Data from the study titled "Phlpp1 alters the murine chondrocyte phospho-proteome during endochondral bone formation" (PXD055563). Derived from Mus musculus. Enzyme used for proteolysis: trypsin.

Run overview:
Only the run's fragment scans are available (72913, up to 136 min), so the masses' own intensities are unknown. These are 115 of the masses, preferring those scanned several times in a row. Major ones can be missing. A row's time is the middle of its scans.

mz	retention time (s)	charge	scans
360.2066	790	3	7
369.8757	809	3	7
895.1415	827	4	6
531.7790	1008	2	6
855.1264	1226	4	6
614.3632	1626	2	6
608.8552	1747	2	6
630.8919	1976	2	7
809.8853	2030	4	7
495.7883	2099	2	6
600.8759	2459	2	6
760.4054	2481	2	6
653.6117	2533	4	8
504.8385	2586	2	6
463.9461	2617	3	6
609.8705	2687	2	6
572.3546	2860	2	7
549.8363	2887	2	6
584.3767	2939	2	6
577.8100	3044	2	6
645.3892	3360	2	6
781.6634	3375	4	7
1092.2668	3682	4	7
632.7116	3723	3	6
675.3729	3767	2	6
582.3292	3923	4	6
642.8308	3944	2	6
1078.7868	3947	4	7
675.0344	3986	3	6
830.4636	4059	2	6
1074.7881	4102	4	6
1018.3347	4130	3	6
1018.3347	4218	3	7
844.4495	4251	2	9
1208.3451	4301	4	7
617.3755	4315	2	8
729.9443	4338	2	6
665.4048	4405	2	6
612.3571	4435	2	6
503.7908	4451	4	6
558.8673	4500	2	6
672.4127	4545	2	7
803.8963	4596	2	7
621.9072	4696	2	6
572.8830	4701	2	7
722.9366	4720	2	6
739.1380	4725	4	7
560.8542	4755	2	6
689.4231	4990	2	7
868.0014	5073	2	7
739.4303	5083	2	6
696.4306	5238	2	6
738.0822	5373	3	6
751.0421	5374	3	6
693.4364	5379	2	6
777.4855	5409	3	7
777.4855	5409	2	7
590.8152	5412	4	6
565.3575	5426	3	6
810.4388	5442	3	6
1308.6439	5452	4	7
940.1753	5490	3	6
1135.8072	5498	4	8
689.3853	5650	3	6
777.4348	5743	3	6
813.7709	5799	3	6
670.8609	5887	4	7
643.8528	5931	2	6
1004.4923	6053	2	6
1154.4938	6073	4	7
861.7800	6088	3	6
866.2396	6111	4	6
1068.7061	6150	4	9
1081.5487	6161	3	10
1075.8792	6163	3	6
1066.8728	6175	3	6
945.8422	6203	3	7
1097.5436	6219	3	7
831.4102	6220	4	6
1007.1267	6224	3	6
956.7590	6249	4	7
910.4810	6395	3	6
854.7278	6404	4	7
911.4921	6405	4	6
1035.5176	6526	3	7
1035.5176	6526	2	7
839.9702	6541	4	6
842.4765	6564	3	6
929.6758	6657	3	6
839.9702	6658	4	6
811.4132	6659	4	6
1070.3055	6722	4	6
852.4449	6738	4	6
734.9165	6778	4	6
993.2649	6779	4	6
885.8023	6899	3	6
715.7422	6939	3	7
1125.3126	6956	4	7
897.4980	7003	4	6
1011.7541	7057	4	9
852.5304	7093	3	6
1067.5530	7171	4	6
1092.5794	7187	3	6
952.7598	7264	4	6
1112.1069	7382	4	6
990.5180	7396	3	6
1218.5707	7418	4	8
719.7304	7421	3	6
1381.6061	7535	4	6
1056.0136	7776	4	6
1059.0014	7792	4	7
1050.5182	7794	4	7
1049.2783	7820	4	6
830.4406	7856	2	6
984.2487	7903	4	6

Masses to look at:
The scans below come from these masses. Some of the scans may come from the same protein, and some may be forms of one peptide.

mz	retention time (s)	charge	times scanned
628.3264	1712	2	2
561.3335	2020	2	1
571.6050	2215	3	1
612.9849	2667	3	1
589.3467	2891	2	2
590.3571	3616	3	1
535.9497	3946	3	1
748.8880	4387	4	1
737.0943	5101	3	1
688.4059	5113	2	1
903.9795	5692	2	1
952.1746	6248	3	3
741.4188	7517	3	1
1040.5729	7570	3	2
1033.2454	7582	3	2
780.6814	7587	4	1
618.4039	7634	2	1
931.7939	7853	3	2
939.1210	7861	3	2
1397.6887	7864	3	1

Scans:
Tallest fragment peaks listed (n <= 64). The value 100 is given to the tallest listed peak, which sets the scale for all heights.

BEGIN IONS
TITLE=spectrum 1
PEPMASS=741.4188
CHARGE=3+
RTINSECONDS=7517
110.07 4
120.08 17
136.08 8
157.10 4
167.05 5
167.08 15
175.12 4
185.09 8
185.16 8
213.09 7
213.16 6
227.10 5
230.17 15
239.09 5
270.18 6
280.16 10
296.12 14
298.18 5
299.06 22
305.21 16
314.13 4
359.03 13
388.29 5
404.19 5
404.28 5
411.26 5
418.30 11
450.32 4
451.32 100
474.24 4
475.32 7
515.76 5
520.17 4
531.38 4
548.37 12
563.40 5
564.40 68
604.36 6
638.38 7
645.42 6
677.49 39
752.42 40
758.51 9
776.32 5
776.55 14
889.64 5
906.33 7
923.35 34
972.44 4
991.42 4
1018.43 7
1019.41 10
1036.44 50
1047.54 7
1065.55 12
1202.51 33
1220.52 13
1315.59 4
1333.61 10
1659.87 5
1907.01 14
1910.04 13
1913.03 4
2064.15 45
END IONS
Fragment annotation: 451.32 = y(1), 564.40 = y(2), 677.49 = y(3), 776.55 = y(4), 889.64 = y(5), 404.19 = b(4), 776.32 = b(7), 923.35 = b(8), 1036.44 = b(9), 1220.52 = b(11), 1333.61 = b(12), 906.33 = b(8)-NH3, 972.44 = b(9)-CH4SO, 1018.43 = b(9)-H2O, 1019.41 = b(9)-NH3, 1202.51 = b(11)-H2O, 1315.59 = b(12)-H2O, 157.10 = PS-CO internal, 167.08 = PS-H2O internal, 185.09 = PS internal, 185.16 = LV-CO internal, 213.16 = LV internal, 280.16 = LPS-H2O internal, 298.18 = LPS internal, 411.26 = LPSI internal, 520.17 = NEEM(+15.99) internal, 120.08 = immonium F, 305.21 = whole tag
ID: FGAQNEEM(+15.99)LPSILVLLK(+304.21)
How sure: almost certain
From: Coatomer subunit gamma-1 (Copg1, Q9QZE5)

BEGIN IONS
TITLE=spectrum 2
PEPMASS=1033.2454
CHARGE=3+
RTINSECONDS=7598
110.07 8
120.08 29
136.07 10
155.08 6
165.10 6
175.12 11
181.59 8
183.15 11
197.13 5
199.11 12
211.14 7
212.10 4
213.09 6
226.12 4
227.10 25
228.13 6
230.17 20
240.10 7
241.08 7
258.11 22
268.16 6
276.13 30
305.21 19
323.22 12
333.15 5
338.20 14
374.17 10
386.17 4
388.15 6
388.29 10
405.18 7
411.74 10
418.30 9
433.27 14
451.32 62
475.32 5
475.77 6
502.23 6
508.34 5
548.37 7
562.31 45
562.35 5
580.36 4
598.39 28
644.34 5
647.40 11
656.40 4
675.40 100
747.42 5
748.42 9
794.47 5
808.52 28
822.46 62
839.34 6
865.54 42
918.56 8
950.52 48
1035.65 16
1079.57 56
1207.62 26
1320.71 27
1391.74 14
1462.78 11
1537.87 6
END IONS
Fragment annotation: 451.32 = y(1), 598.39 = y(2), 808.52 = y(4), 865.54 = y(5), 1035.65 = y(7), 433.27 = b(1), 562.31 = b(2), 675.40 = b(3), 822.46 = b(4), 950.52 = b(5), 1079.57 = b(6), 1207.62 = b(7), 1320.71 = b(8), 1391.74 = b(9), 1462.78 = b(10), 647.40 = a(3), 794.47 = a(4), 155.08 = GP internal, 183.15 = PL-CO internal, 197.13 = VP internal, 199.11 = PE-CO internal, 211.14 = PL internal, 227.10 = PE internal, 228.13 = GLG internal, 240.10 = QE-H2O internal, 258.11 = QE internal, 268.16 = AVP internal, 276.13 = FQ internal, 333.15 = FQG internal, 374.17 = PEF internal, 386.17 = QEQ internal, 405.18 = FQE internal, 502.23 = PEFQ internal, 120.08 = immonium F, 305.21 = whole tag
ID: (+304.21)-QEIFQEQLAAVPEFQGLGPLFK(+304.21)
How sure: almost certain
From: Coatomer subunit gamma-1 (Copg1, Q9QZE5)

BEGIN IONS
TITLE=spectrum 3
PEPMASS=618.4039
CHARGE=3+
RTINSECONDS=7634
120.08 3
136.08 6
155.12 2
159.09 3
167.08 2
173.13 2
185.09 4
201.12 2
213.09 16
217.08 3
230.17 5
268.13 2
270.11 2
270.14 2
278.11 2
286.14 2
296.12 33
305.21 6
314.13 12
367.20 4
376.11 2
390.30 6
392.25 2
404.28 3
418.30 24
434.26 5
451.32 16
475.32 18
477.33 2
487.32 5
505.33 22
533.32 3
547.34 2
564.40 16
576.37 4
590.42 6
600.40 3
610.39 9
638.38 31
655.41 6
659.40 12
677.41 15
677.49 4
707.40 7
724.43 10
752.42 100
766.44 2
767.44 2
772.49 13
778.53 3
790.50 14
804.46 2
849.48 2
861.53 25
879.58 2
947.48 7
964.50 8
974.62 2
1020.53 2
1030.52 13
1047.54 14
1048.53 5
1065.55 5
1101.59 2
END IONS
Fragment annotation: 451.32 = y(1), 564.40 = y(2), 677.49 = y(3), 778.53 = y(4), 879.58 = y(5), 392.25 = b(1), 505.33 = b(2), 576.37 = b(3), 677.41 = b(4), 790.50 = b(5), 861.53 = b(6), 974.62 = b(7), 487.32 = b(2)-H2O, 659.40 = b(4)-H2O, 772.49 = b(5)-H2O, 477.33 = a(2), 305.21 = whole tag
ID: (+304.21)-SIATLAITTLLK(+304.21)
How sure: almost certain
From: Coatomer subunit gamma-1 (Copg1, Q9QZE5) (or a close relative)

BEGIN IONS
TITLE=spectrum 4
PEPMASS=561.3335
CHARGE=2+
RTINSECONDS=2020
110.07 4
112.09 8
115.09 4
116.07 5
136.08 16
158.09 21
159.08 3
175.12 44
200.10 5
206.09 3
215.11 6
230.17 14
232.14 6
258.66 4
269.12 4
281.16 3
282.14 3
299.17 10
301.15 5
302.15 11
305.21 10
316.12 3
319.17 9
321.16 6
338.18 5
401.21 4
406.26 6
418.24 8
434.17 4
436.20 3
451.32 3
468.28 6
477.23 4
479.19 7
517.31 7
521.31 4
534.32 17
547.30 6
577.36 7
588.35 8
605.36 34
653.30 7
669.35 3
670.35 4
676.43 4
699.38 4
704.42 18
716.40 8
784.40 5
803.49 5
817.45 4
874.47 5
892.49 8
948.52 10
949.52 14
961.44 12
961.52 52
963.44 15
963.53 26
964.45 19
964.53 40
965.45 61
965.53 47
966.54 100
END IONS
Fragment annotation: 175.12 = y(1), 232.14 = y(2), 319.17 = y(3), 418.24 = y(4), 517.31 = y(5), 588.35 = y(6), 716.40 = y(7), 406.26 = b(1), 534.32 = b(2), 605.36 = b(3), 704.42 = b(4), 803.49 = b(5), 158.09 = y(1)-NH3, 215.11 = y(2)-NH3, 302.15 = y(3)-NH3, 401.21 = y(4)-NH3, 699.38 = y(7)-NH3, 577.36 = a(3), 676.43 = a(4), 299.17 = QAV internal, 112.09 = immonium R-NH3, 305.21 = whole tag
ID: (+304.21)-TQAVVSGR
How sure: almost certain
From: YTH domain-containing protein 1 (Ythdc1, E9Q5K9)

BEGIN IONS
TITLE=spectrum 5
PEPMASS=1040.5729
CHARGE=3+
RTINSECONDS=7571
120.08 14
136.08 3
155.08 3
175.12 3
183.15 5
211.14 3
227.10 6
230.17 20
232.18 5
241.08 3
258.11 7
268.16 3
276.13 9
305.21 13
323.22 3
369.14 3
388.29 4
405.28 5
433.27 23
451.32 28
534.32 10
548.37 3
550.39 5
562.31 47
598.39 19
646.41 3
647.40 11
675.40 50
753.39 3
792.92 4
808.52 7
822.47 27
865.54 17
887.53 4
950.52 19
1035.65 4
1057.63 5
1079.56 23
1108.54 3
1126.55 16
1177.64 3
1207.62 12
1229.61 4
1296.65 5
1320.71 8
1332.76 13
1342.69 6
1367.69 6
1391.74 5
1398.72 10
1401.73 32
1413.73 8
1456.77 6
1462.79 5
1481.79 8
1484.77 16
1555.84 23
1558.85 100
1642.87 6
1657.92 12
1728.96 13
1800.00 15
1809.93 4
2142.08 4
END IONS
Compared with scan 2, the neutral mass is about 21.98 Da heavier. Shared peaks include that scan's b(8), b(9), b(10), y(1), y(2), y(4), y(5) and y(7).
Fragment annotation: 451.32 = y(1), 598.39 = y(2), 808.52 = y(4), 865.54 = y(5), 1035.65 = y(7), 1558.85 = y(11), 1657.92 = y(12), 1728.96 = y(13), 1800.00 = y(14), 433.27 = b(1), 562.31 = b(2), 675.40 = b(3), 822.47 = b(4), 950.52 = b(5), 1079.56 = b(6), 1207.62 = b(7), 1320.71 = b(8), 1391.74 = b(9), 1462.79 = b(10), 1809.93 = b(13), 2142.08 = b(16), 405.28 = a(1), 534.32 = a(2), 647.40 = a(3), 155.08 = GP internal, 183.15 = PL-CO internal, 211.14 = PL internal, 258.11 = QE internal, 268.16 = AVP internal, 276.13 = FQ internal, 120.08 = immonium F, 305.21 = whole tag
ID: (+304.21)-QEIFQEQLAAVPEFQGLGPLFK(+304.21) plus a sodium ion in place of a proton (+21.982 Da), site not determined
How sure: highly likely
From: Coatomer subunit gamma-1 (Copg1, Q9QZE5)

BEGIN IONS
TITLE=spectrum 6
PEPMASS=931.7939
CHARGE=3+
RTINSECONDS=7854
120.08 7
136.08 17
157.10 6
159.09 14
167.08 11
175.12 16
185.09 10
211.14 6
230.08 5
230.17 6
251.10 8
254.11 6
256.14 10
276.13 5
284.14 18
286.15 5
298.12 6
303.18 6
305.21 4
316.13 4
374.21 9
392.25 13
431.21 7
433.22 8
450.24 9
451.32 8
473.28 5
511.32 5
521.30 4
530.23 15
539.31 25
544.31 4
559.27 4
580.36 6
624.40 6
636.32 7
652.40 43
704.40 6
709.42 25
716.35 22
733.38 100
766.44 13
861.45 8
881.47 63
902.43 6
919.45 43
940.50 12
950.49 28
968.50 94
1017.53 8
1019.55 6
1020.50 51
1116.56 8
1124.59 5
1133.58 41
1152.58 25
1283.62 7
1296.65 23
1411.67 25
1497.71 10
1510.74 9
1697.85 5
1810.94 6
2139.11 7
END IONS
Fragment annotation: 175.12 = y(1), 303.18 = y(2), 450.24 = y(3), 636.32 = y(4), 733.38 = y(5), 919.45 = y(6), 1020.50 = y(7), 1133.58 = y(8), 1296.65 = y(9), 1411.67 = y(10), 1510.74 = y(11), 392.25 = b(1), 539.31 = b(2), 652.40 = b(3), 709.42 = b(4), 766.44 = b(5), 881.47 = b(6), 968.50 = b(7), 1152.58 = b(9), 1283.62 = b(10), 1497.71 = b(12), 286.15 = y(2)-NH3, 433.22 = y(3)-NH3, 716.35 = y(5)-NH3, 902.43 = y(6)-NH3, 1116.56 = y(8)-NH3, 521.30 = b(2)-H2O, 950.49 = b(7)-H2O, 511.32 = a(2), 624.40 = a(3), 940.50 = a(7), 1124.59 = a(9), 157.10 = SP-CO internal, 167.08 = SP-H2O internal, 185.09 = SP internal, 230.08 = GGD internal, 256.14 = WP-CO internal, 276.13 = FQ internal, 284.14 = WP internal, 298.12 = PSM-H2O internal, 316.13 = PSM internal, 431.21 = PWF internal, 530.23 = PSMVD internal, 559.27 = PWFQ internal, 120.08 = immonium F, 136.08 = immonium Y, 159.09 = immonium W, 305.21 = whole tag
ID: (+304.21)-SFLGGDSPSMVDYLTWPWFQR
How sure: almost certain
From: Glutathione S-transferase omega-1 (Gsto1, O09131)

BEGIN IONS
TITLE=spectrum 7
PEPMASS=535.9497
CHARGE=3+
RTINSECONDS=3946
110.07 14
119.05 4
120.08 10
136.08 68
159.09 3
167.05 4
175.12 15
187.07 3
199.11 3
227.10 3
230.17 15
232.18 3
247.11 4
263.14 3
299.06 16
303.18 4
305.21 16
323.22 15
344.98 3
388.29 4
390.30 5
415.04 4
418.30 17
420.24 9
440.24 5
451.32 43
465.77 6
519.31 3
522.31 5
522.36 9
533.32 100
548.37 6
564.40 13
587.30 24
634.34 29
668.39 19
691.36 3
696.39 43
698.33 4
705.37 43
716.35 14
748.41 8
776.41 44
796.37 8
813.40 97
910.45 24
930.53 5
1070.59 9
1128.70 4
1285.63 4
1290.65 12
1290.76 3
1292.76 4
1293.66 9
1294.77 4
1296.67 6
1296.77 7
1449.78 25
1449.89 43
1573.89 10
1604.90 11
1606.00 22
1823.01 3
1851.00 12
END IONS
Fragment annotation: 175.12 = y(1), 303.18 = y(2), 440.24 = y(3), 587.30 = y(4), 716.35 = y(5), 813.40 = y(6), 910.45 = y(7), 418.30 = b(1), 533.32 = b(2), 696.39 = b(3), 698.33 = y(5)-H2O, 796.37 = y(6)-NH3, 390.30 = a(1), 668.39 = a(3), 199.11 = PE-CO internal, 227.10 = PE internal, 110.07 = immonium H, 120.08 = immonium F, 136.08 = immonium Y, 305.21 = whole tag
ID: (+304.21)-IDYPPEFHQR
How sure: almost certain
From: YTH domain-containing protein 1 (Ythdc1, E9Q5K9)

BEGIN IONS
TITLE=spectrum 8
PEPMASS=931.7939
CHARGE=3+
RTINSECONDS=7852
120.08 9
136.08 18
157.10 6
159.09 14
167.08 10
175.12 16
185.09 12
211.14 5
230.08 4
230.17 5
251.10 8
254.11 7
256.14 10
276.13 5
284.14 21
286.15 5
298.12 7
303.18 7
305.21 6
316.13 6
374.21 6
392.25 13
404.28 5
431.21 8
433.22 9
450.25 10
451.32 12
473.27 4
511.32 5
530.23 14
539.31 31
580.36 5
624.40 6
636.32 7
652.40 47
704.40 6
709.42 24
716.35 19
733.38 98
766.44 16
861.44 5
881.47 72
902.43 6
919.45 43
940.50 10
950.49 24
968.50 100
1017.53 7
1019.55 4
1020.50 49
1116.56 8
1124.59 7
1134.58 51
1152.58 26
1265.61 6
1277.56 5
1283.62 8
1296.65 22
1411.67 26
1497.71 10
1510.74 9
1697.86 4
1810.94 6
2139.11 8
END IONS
Same precursor as scan 6 and at about the same time. Shared peaks include that scan's y(3), y(4), y(5), y(6), y(7), y(9), y(10) and y(11).
Fragment annotation: 175.12 = y(1), 303.18 = y(2), 450.25 = y(3), 636.32 = y(4), 733.38 = y(5), 919.45 = y(6), 1020.50 = y(7), 1296.65 = y(9), 1411.67 = y(10), 1510.74 = y(11), 392.25 = b(1), 539.31 = b(2), 652.40 = b(3), 709.42 = b(4), 766.44 = b(5), 881.47 = b(6), 968.50 = b(7), 1152.58 = b(9), 1283.62 = b(10), 1497.71 = b(12), 286.15 = y(2)-NH3, 433.22 = y(3)-NH3, 716.35 = y(5)-NH3, 902.43 = y(6)-NH3, 1116.56 = y(8)-NH3, 950.49 = b(7)-H2O, 1134.58 = b(9)-H2O, 1265.61 = b(10)-H2O, 511.32 = a(2), 624.40 = a(3), 940.50 = a(7), 1124.59 = a(9), 157.10 = SP-CO internal, 167.08 = SP-H2O internal, 185.09 = SP internal, 230.08 = GGD internal, 256.14 = WP-CO internal, 276.13 = FQ internal, 284.14 = WP internal, 298.12 = PSM-H2O internal, 316.13 = PSM internal, 431.21 = PWF internal, 530.23 = PSMVD internal, 120.08 = immonium F, 136.08 = immonium Y, 159.09 = immonium W, 305.21 = whole tag
ID: (+304.21)-SFLGGDSPSMVDYLTWPWFQR
How sure: almost certain
From: Glutathione S-transferase omega-1 (Gsto1, O09131)

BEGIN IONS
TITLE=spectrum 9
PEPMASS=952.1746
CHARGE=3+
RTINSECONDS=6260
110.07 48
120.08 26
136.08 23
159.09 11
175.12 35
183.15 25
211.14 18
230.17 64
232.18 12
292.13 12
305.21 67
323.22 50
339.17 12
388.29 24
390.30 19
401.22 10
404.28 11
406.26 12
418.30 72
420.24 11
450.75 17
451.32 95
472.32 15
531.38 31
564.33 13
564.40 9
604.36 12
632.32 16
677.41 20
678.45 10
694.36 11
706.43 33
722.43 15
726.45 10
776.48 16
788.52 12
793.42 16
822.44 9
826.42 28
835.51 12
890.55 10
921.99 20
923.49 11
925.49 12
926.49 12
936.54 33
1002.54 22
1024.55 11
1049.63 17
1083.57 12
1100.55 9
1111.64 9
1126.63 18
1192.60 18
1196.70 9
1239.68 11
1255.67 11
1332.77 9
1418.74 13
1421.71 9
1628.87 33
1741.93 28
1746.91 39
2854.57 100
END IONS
Fragment annotation: 451.32 = y(1), 923.49 = y(6), 401.22 = b(4)^2+, 450.75 = b(5)^2+, 1192.60 = b(7), 632.32 = b(8)^2+, 1421.71 = b(10), 110.07 = immonium H, 136.08 = immonium Y, 305.21 = whole tag
ID: (+304.21)-HEMVVYEAASAIVNLPGC(+57.02)SAK(+304.21)
How sure: more likely than not
From: Coatomer subunit gamma-1 (Copg1, Q9QZE5), if the peptide is right

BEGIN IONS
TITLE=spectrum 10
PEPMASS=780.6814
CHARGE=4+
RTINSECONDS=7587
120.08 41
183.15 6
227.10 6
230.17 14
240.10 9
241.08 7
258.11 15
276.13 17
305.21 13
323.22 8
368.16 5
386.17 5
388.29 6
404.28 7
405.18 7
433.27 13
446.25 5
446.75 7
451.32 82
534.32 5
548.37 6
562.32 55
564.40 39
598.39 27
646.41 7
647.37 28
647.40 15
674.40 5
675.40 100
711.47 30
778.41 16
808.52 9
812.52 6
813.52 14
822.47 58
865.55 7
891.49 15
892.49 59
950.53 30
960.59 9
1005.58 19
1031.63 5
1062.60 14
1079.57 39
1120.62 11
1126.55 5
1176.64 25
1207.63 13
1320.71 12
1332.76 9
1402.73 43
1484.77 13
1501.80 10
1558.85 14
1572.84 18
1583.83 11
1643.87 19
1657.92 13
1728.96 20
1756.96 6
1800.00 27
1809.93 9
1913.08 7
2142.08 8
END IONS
The same neutral mass as scan 5, in a different charge state and at about the same time. The peaks in common include scan 5's y(1), y(2), y(4), y(5), y(11), y(12), y(13) and y(14).
Fragment annotation: 451.32 = y(1), 598.39 = y(2), 711.47 = y(3), 808.52 = y(4), 865.55 = y(5), 1558.85 = y(11), 1657.92 = y(12), 1728.96 = y(13), 1800.00 = y(14), 1913.08 = y(15), 433.27 = b(1), 562.32 = b(2), 675.40 = b(3), 822.47 = b(4), 950.53 = b(5), 1079.57 = b(6), 1207.63 = b(7), 1320.71 = b(8), 1809.93 = b(13), 2142.08 = b(16), 891.49 = y(14)-H2O^2+, 534.32 = a(2), 647.40 = a(3), 240.10 = QE-H2O internal, 258.11 = QE internal, 276.13 = FQ internal, 368.16 = QEQ-H2O internal, 386.17 = QEQ internal, 405.18 = FQE internal, 120.08 = immonium F, 305.21 = whole tag
ID: (+304.21)-QEIFQEQLAAVPEFQGLGPLFK(+304.21), carrying a sodium ion in place of a proton (+21.982 Da) at an undetermined site
How sure: highly likely
From: Coatomer subunit gamma-1 (Copg1, Q9QZE5)

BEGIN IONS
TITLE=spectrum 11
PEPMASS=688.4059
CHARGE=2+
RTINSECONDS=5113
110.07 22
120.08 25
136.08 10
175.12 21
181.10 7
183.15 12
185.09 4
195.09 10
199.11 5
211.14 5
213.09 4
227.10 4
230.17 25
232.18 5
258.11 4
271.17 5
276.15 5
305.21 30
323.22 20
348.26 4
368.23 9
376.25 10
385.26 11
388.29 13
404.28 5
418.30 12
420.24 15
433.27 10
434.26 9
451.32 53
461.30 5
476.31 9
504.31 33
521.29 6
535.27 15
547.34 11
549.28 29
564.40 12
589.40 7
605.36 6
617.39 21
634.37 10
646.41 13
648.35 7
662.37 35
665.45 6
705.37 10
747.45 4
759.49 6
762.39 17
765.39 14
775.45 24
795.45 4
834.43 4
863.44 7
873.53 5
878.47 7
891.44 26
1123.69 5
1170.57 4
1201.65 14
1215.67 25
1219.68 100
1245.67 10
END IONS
Fragment annotation: 175.12 = y(1), 385.26 = y(3), 605.36 = b(3), 765.39 = b(4), 878.47 = b(5), 271.17 = y(2)-NH3, 368.23 = y(3)-NH3, 305.21 = whole tag
ID: (+304.21)-NSVC(+57.02)IIPLR
How sure: highly likely
From: U3 small nucleolar RNA-interacting protein 2 (Rrp9, Q91WM3)
Likely also present: (+304.21)-DDLGGEFTEETIK(+304.21) (3+), giving 451.32 = y(1), 535.27 = b(2), 564.40 = y(2), 648.35 = b(3), 665.45 = y(3), 705.37 = b(4), 762.39 = b(5), 891.44 = b(6)

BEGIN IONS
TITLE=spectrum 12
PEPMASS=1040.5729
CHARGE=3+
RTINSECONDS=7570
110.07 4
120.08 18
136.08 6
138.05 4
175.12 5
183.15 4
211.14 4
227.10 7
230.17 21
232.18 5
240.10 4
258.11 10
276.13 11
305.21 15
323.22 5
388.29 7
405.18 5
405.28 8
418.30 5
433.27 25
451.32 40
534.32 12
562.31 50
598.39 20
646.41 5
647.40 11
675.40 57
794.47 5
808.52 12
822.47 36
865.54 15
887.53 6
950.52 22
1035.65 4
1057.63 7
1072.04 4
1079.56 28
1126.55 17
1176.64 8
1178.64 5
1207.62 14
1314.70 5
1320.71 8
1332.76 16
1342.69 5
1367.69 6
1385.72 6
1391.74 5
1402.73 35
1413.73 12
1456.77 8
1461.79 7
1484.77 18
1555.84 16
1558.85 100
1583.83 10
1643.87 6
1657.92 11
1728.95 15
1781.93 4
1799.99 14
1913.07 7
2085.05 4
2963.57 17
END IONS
Same precursor as scan 5 and at about the same time. Shared peaks include that scan's y(2), y(4), y(5), y(7), y(11), y(12), y(13) and y(14).
Fragment annotation: 451.32 = y(1), 598.39 = y(2), 808.52 = y(4), 865.54 = y(5), 1035.65 = y(7), 1558.85 = y(11), 1657.92 = y(12), 1728.95 = y(13), 1799.99 = y(14), 1913.07 = y(15), 433.27 = b(1), 562.31 = b(2), 675.40 = b(3), 822.47 = b(4), 950.52 = b(5), 1079.56 = b(6), 1207.62 = b(7), 1320.71 = b(8), 1391.74 = b(9), 2085.05 = b(15), 405.28 = a(1), 534.32 = a(2), 647.40 = a(3), 794.47 = a(4), 183.15 = PL-CO internal, 211.14 = PL internal, 240.10 = QE-H2O internal, 258.11 = QE internal, 276.13 = FQ internal, 405.18 = FQE internal, 120.08 = immonium F, 305.21 = whole tag
ID: (+304.21)-QEIFQEQLAAVPEFQGLGPLFK(+304.21) plus a sodium ion in place of a proton (+21.982 Da), site not determined
How sure: highly likely
From: Coatomer subunit gamma-1 (Copg1, Q9QZE5)

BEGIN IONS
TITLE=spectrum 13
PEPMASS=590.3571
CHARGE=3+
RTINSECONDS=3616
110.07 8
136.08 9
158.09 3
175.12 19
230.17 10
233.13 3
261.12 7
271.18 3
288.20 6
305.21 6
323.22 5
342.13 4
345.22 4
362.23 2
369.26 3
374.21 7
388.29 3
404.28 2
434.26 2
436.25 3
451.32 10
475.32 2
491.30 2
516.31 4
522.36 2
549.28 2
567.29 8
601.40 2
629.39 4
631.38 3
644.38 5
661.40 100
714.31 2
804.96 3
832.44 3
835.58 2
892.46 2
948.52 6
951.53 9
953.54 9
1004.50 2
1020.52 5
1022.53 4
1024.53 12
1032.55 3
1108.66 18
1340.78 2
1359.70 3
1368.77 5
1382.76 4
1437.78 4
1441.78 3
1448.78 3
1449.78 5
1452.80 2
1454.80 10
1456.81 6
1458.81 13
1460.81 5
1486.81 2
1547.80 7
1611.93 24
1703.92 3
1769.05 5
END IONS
Fragment annotation: 175.12 = y(1), 288.20 = y(2), 661.40 = y(5), 1032.55 = y(8), 369.26 = b(1)^2+, 1108.66 = b(4), 1368.77 = b(6), 158.09 = y(1)-NH3, 271.18 = y(2)-NH3, 644.38 = y(5)-NH3, 1340.78 = a(6), 1769.05 = prec, 374.21 = PYL internal, 136.08 = immonium Y, 305.21 = whole tag
ID: (+304.21)-K(+304.21)QQDPYLLR
How sure: almost certain
From: Transducin beta-like protein 2 (Tbl2, Q9R099)

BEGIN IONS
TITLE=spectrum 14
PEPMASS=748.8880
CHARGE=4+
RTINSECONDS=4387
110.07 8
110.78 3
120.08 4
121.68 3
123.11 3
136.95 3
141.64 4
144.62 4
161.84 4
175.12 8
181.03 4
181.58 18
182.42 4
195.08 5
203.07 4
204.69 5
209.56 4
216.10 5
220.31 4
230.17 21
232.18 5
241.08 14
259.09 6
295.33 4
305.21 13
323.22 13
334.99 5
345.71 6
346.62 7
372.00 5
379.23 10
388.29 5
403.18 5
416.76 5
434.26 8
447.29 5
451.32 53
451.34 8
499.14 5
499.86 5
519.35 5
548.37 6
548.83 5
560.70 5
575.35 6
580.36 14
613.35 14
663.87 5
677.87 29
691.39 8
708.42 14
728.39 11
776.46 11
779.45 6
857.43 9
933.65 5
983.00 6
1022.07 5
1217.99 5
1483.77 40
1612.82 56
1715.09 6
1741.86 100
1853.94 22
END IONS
Fragment annotation: 451.32 = y(1), 580.36 = y(2), 708.42 = y(3), 779.45 = y(4), 548.83 = b(4)^2+, 613.35 = b(5)^2+, 677.87 = b(6)^2+, 1483.77 = b(7), 1612.82 = b(8), 1741.86 = b(9), 691.39 = y(3)-NH3, 345.71 = y(3)-H2O^2+, 241.08 = EE-H2O internal, 259.09 = EE internal, 305.21 = whole tag
ID: (+304.21)-K(+304.21)TEEEEEEELEETAQEK(+304.21)
How sure: almost certain
From: U3 small nucleolar RNA-interacting protein 2 (Rrp9, Q91WM3)

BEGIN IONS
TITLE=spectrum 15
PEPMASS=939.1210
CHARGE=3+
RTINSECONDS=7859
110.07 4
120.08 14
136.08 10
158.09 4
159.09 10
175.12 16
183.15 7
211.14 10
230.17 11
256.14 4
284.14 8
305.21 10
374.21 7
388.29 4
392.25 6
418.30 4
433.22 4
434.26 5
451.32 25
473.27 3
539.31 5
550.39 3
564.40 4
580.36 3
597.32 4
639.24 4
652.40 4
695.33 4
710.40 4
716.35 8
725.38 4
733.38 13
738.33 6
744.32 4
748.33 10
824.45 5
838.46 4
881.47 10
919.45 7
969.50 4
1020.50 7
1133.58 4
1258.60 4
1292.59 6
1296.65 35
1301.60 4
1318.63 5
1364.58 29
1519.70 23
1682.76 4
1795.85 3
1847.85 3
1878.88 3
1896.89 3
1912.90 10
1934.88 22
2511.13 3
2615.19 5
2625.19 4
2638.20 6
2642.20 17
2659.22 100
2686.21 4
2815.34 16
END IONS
Fragment annotation: no assignments
ID: no reliable match

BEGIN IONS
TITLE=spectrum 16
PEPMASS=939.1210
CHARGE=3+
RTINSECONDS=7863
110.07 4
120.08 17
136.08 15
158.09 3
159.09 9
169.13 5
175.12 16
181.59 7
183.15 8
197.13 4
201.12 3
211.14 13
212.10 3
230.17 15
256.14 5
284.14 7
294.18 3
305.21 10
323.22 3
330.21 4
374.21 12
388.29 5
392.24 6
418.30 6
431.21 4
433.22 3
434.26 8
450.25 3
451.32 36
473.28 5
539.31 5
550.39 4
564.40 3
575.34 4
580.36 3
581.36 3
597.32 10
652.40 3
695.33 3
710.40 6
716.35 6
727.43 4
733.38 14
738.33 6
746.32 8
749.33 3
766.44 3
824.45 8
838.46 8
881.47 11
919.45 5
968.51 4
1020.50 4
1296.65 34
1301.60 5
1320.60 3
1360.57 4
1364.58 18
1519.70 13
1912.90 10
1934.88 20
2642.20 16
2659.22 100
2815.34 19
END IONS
Against scan 6, the neutral mass is about 21.98 Da heavier. Recurring here: scan 6's b(6), b(7), y(1), y(3), y(5), y(6), y(7) and y(9). Moved by the same mass: that scan's b(12) to 1519.70.
Fragment annotation: 175.12 = y(1), 450.25 = y(3), 733.38 = y(5), 919.45 = y(6), 1020.50 = y(7), 1296.65 = y(9), 1934.88 = y(15), 392.24 = b(1), 539.31 = b(2), 652.40 = b(3), 766.44 = b(5), 881.47 = b(6), 968.51 = b(7), 1519.70 = b(12), 158.09 = y(1)-NH3, 433.22 = y(3)-NH3, 716.35 = y(5)-NH3, 2815.34 = prec, 431.21 = PWF internal, 120.08 = immonium F, 136.08 = immonium Y, 159.09 = immonium W, 305.21 = whole tag
ID: (+304.21)-SFLGGDSPSMVDYLTWPWFQR + a sodium ion in place of a proton (+21.982 Da) (site open)
How sure: highly likely
From: Glutathione S-transferase omega-1 (Gsto1, O09131)

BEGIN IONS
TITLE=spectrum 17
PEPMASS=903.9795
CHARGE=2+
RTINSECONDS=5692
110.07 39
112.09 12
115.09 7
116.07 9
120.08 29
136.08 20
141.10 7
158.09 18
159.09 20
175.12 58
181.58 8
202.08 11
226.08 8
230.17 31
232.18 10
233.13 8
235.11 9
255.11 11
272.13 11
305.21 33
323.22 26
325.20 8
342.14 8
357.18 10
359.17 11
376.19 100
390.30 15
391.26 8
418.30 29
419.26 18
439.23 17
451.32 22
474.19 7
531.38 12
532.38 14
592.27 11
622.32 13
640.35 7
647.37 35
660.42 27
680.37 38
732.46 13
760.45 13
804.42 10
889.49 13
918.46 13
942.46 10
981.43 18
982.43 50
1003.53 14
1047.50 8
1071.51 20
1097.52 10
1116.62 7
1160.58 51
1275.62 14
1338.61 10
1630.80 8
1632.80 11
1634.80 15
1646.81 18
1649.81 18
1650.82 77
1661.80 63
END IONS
Fragment annotation: 175.12 = y(1), 376.19 = y(3), 592.27 = y(5), 804.42 = y(7), 918.46 = y(8), 1047.50 = y(9), 1160.58 = y(10), 1275.62 = y(11), 419.26 = b(1), 647.37 = b(3), 760.45 = b(4), 889.49 = b(5), 1003.53 = b(6), 1116.62 = b(7), 158.09 = y(1)-NH3, 272.13 = y(2)-NH3, 359.17 = y(3)-NH3, 474.19 = y(4)-NH3, 391.26 = a(1), 357.18 = LEN internal, 112.09 = immonium R-NH3, 305.21 = whole tag
ID: (+304.21)-NLDLENLVTDSNR
How sure: almost certain
From: Coatomer subunit gamma-1 (Copg1, Q9QZE5)

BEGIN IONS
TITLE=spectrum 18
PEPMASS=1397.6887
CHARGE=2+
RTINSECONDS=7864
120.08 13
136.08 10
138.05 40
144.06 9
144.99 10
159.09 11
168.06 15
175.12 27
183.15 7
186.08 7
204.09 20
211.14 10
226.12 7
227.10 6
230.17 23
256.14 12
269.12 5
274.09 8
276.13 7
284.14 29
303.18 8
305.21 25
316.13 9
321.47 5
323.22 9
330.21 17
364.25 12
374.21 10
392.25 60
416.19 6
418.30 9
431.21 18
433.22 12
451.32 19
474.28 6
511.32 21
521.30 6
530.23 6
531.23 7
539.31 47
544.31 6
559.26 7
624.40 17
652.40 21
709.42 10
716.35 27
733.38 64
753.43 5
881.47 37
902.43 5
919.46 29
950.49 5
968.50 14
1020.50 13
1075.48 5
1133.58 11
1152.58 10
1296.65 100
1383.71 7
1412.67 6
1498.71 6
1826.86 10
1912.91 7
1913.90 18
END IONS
Fragment annotation: 175.12 = y(1), 303.18 = y(2), 733.38 = y(5), 919.46 = y(6), 1020.50 = y(7), 1133.58 = y(8), 1296.65 = y(9), 1912.91 = y(15), 392.25 = b(1), 539.31 = b(2), 652.40 = b(3), 709.42 = b(4), 881.47 = b(6), 968.50 = b(7), 1152.58 = b(9), 433.22 = y(3)-NH3, 716.35 = y(5)-NH3, 902.43 = y(6)-NH3, 521.30 = b(2)-H2O, 950.49 = b(7)-H2O, 364.25 = a(1), 511.32 = a(2), 624.40 = a(3), 256.14 = WP-CO internal, 276.13 = FQ internal, 284.14 = WP internal, 316.13 = PSM internal, 431.21 = PWF internal, 530.23 = PSMVD internal, 559.26 = PWFQ internal, 120.08 = immonium F, 136.08 = immonium Y, 159.09 = immonium W, 305.21 = whole tag, 531.23 = PSMVD internal isotope
ID: (+304.21)-SFLGGDSPSMVDYLTWPWFQR at M+1
How sure: almost certain
From: Glutathione S-transferase omega-1 (Gsto1, O09131)

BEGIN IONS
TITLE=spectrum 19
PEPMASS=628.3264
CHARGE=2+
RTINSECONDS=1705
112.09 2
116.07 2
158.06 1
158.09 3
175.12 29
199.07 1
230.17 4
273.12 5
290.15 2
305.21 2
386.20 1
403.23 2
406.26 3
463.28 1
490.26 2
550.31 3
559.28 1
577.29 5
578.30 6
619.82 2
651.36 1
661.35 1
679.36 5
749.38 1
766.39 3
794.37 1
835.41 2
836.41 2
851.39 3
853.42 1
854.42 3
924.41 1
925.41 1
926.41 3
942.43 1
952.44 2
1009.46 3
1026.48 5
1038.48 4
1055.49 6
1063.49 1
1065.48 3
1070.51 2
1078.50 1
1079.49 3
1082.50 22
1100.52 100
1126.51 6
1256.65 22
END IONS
Fragment annotation: 175.12 = y(1), 290.15 = y(2), 403.23 = y(3), 490.26 = y(4), 577.29 = y(5), 406.26 = b(1), 463.28 = b(2), 550.31 = b(3), 679.36 = b(4), 766.39 = b(5), 853.42 = b(6), 158.09 = y(1)-NH3, 273.12 = y(2)-NH3, 386.20 = y(3)-NH3, 559.28 = y(5)-H2O, 661.35 = b(4)-H2O, 835.41 = b(6)-H2O, 651.36 = a(4), 112.09 = immonium R-NH3, 305.21 = whole tag
ID: (+304.21)-TGSESSIDR
How sure: almost certain
From: Coatomer subunit gamma-1 (Copg1, Q9QZE5)

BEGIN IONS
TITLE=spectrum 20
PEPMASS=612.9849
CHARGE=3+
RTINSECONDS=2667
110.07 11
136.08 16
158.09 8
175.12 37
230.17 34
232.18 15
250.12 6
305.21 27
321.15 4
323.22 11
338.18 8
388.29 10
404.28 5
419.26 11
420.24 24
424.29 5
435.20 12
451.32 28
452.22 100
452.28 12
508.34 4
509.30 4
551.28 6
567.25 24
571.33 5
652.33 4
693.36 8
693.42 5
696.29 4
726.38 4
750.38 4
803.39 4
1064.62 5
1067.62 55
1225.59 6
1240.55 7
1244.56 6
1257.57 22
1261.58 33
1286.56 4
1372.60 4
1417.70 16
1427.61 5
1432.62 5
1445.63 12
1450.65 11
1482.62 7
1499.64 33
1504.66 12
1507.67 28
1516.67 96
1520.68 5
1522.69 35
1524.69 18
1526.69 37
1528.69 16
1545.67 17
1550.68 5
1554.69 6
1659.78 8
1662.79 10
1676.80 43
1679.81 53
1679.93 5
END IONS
Fragment annotation: 175.12 = y(1), 338.18 = y(2), 452.22 = y(3), 567.25 = y(4), 696.29 = y(5), 1417.70 = y(9), 420.24 = b(1), 551.28 = b(2), 652.33 = b(3), 571.33 = b(5)^2+, 693.36 = b(7)^2+, 750.38 = b(8)^2+, 158.09 = y(1)-NH3, 321.15 = y(2)-NH3, 435.20 = y(3)-NH3, 136.08 = immonium Y, 305.21 = whole tag
ID: (+304.21)-DMTGK(+304.21)EDNYR
How sure: almost certain
From: Coatomer subunit gamma-1 (Copg1, Q9QZE5)

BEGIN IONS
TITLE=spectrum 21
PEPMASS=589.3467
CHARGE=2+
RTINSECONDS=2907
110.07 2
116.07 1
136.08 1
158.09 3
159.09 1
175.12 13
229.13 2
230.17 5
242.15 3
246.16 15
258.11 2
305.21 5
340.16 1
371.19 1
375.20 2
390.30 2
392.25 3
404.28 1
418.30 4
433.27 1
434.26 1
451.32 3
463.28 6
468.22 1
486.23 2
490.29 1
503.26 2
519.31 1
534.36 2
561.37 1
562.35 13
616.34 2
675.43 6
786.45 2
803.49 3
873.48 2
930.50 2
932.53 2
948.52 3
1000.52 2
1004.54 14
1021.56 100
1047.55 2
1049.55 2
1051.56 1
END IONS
Fragment annotation: 175.12 = y(1), 246.16 = y(2), 375.20 = y(3), 503.26 = y(4), 616.34 = y(5), 786.45 = y(7), 392.25 = b(1), 463.28 = b(2), 562.35 = b(3), 675.43 = b(4), 803.49 = b(5), 932.53 = b(6), 158.09 = y(1)-NH3, 229.13 = y(2)-NH3, 486.23 = y(4)-NH3, 534.36 = a(3), 371.19 = LQE internal, 305.21 = whole tag
ID: (+304.21)-SAVLQEAR
How sure: almost certain
From: Coatomer subunit gamma-1 (Copg1, Q9QZE5) (or a close relative)

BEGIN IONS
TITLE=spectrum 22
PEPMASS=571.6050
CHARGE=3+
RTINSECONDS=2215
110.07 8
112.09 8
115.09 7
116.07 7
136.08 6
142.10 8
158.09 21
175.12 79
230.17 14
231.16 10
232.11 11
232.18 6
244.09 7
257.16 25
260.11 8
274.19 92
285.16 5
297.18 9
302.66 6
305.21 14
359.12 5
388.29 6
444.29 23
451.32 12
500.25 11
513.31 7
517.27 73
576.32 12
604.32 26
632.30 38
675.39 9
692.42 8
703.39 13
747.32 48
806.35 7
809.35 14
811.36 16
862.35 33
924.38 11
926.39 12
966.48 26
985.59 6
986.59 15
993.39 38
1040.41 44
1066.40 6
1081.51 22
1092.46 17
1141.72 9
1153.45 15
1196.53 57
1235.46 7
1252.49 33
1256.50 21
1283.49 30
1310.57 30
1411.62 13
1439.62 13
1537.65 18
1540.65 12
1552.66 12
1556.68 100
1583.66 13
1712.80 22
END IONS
Fragment annotation: 175.12 = y(1), 274.19 = y(2), 517.27 = y(4), 632.30 = y(5), 747.32 = y(6), 862.35 = y(7), 993.39 = y(8), 1092.46 = y(9), 1252.49 = y(10), 231.16 = b(1)^2+, 966.48 = b(5), 1081.51 = b(6), 1196.53 = b(7), 1310.57 = b(8), 1439.62 = b(9), 158.09 = y(1)-NH3, 257.16 = y(2)-NH3, 500.25 = y(4)-NH3, 1235.46 = y(10)-NH3, 604.32 = b(2)-NH3, 302.66 = b(2)-NH3^2+, 703.39 = b(3)-NH3, 692.42 = a(3), 1411.62 = a(9), 1712.80 = prec, 232.11 = C(+57.02)V-CO internal, 244.09 = NE internal, 260.11 = C(+57.02)V internal, 359.12 = DNE internal, 112.09 = immonium R-NH3, 305.21 = whole tag
ID: (+304.21)-RC(+57.02)VMDDDNEVR
How sure: almost certain
From: Coatomer subunit gamma-1 (Copg1, Q9QZE5)

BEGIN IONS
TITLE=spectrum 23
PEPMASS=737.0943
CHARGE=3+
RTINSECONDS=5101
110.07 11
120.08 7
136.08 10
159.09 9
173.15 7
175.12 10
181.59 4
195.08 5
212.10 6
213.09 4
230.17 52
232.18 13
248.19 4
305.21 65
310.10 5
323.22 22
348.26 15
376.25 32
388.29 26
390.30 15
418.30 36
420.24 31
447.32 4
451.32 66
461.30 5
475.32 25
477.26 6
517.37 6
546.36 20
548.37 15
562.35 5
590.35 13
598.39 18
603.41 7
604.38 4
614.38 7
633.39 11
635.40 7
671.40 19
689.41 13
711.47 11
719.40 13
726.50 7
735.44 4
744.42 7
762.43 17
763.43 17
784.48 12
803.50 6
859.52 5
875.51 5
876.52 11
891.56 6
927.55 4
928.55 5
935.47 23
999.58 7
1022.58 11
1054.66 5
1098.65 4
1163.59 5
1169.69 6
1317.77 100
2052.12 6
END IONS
Fragment annotation: 451.32 = y(1), 418.30 = b(1), 604.38 = b(2), 719.40 = b(3), 935.47 = b(5), 1163.59 = b(7), 390.30 = a(1), 136.08 = immonium Y, 159.09 = immonium W, 305.21 = whole tag
ID: (+304.21)-LWDTDVEYK(+304.21)K(+304.21)
How sure: almost certain
From: Transducin beta-like protein 2 (Tbl2, Q9R099)
Likely also present: (+304.21)-AVASEIFK(+304.21) (2+), giving 475.32 = b(2), 546.36 = b(3), 598.39 = y(2), 633.39 = b(4), 711.47 = y(3), 762.43 = b(5), 875.51 = b(6), 927.55 = y(5), 1022.58 = b(7)

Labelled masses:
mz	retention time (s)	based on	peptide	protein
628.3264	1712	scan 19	(+304.21)-TGSESSIDR	Copg1
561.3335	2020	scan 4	(+304.21)-TQAVVSGR	Ythdc1
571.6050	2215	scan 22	(+304.21)-RC(+57.02)VMDDDNEVR	Copg1
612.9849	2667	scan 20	(+304.21)-DMTGK(+304.21)EDNYR	Copg1
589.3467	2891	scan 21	(+304.21)-SAVLQEAR	Copg1 (or a close relative)
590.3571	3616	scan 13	(+304.21)-K(+304.21)QQDPYLLR	Tbl2
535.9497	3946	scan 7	(+304.21)-IDYPPEFHQR	Ythdc1
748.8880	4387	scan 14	(+304.21)-K(+304.21)TEEEEEEELEETAQEK(+304.21)	Rrp9
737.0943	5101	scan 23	(+304.21)-LWDTDVEYK(+304.21)K(+304.21)	Tbl2
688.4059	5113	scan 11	(+304.21)-NSVC(+57.02)IIPLR	Rrp9
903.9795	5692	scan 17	(+304.21)-NLDLENLVTDSNR	Copg1
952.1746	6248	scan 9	(+304.21)-HEMVVYEAASAIVNLPGC(+57.02)SAK(+304.21) (uncertain)	Copg1, if the peptide is right
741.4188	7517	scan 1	FGAQNEEM(+15.99)LPSILVLLK(+304.21)	Copg1
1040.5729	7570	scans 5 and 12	(+304.21)-QEIFQEQLAAVPEFQGLGPLFK(+304.21) with a sodium ion in place of a proton (+21.982 Da) (unlocalised)	Copg1
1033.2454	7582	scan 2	(+304.21)-QEIFQEQLAAVPEFQGLGPLFK(+304.21)	Copg1
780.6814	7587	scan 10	(+304.21)-QEIFQEQLAAVPEFQGLGPLFK(+304.21) plus a sodium ion in place of a proton (+21.982 Da), site not determined	Copg1
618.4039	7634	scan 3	(+304.21)-SIATLAITTLLK(+304.21)	Copg1 (or a close relative)
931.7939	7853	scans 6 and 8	(+304.21)-SFLGGDSPSMVDYLTWPWFQR	Gsto1
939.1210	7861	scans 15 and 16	(+304.21)-SFLGGDSPSMVDYLTWPWFQR with a sodium ion in place of a proton (+21.982 Da) (unlocalised)	Gsto1
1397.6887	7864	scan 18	(+304.21)-SFLGGDSPSMVDYLTWPWFQR at M+1	Gsto1

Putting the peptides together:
- Scans 1, 2, 3, 5, 10, 12, 17, 19, 20, 21 and 22: 8 peptides of Coatomer subunit gamma-1 (Copg1, Q9QZE5). These scans cover residues 25-32, 112-121, 326-359, 498-525 and 610-631 of its 874 residues. 2 of the peptides could also come from a close relative. Scan 9 may belong here too.
- Scans 4 and 7: 2 peptides of YTH domain-containing protein 1 (Ythdc1, E9Q5K9). These scans cover residues 552-561 and 676-683 of its 736 residues.
- Scans 11 and 14: 2 peptides of U3 small nucleolar RNA-interacting protein 2 (Rrp9, Q91WM3). These scans cover residues 62-78 and 457-465 of its 475 residues.
- Scans 13 and 23: 2 peptides of Transducin beta-like protein 2 (Tbl2, Q9R099). These scans cover residues 301-318 of its 442 residues.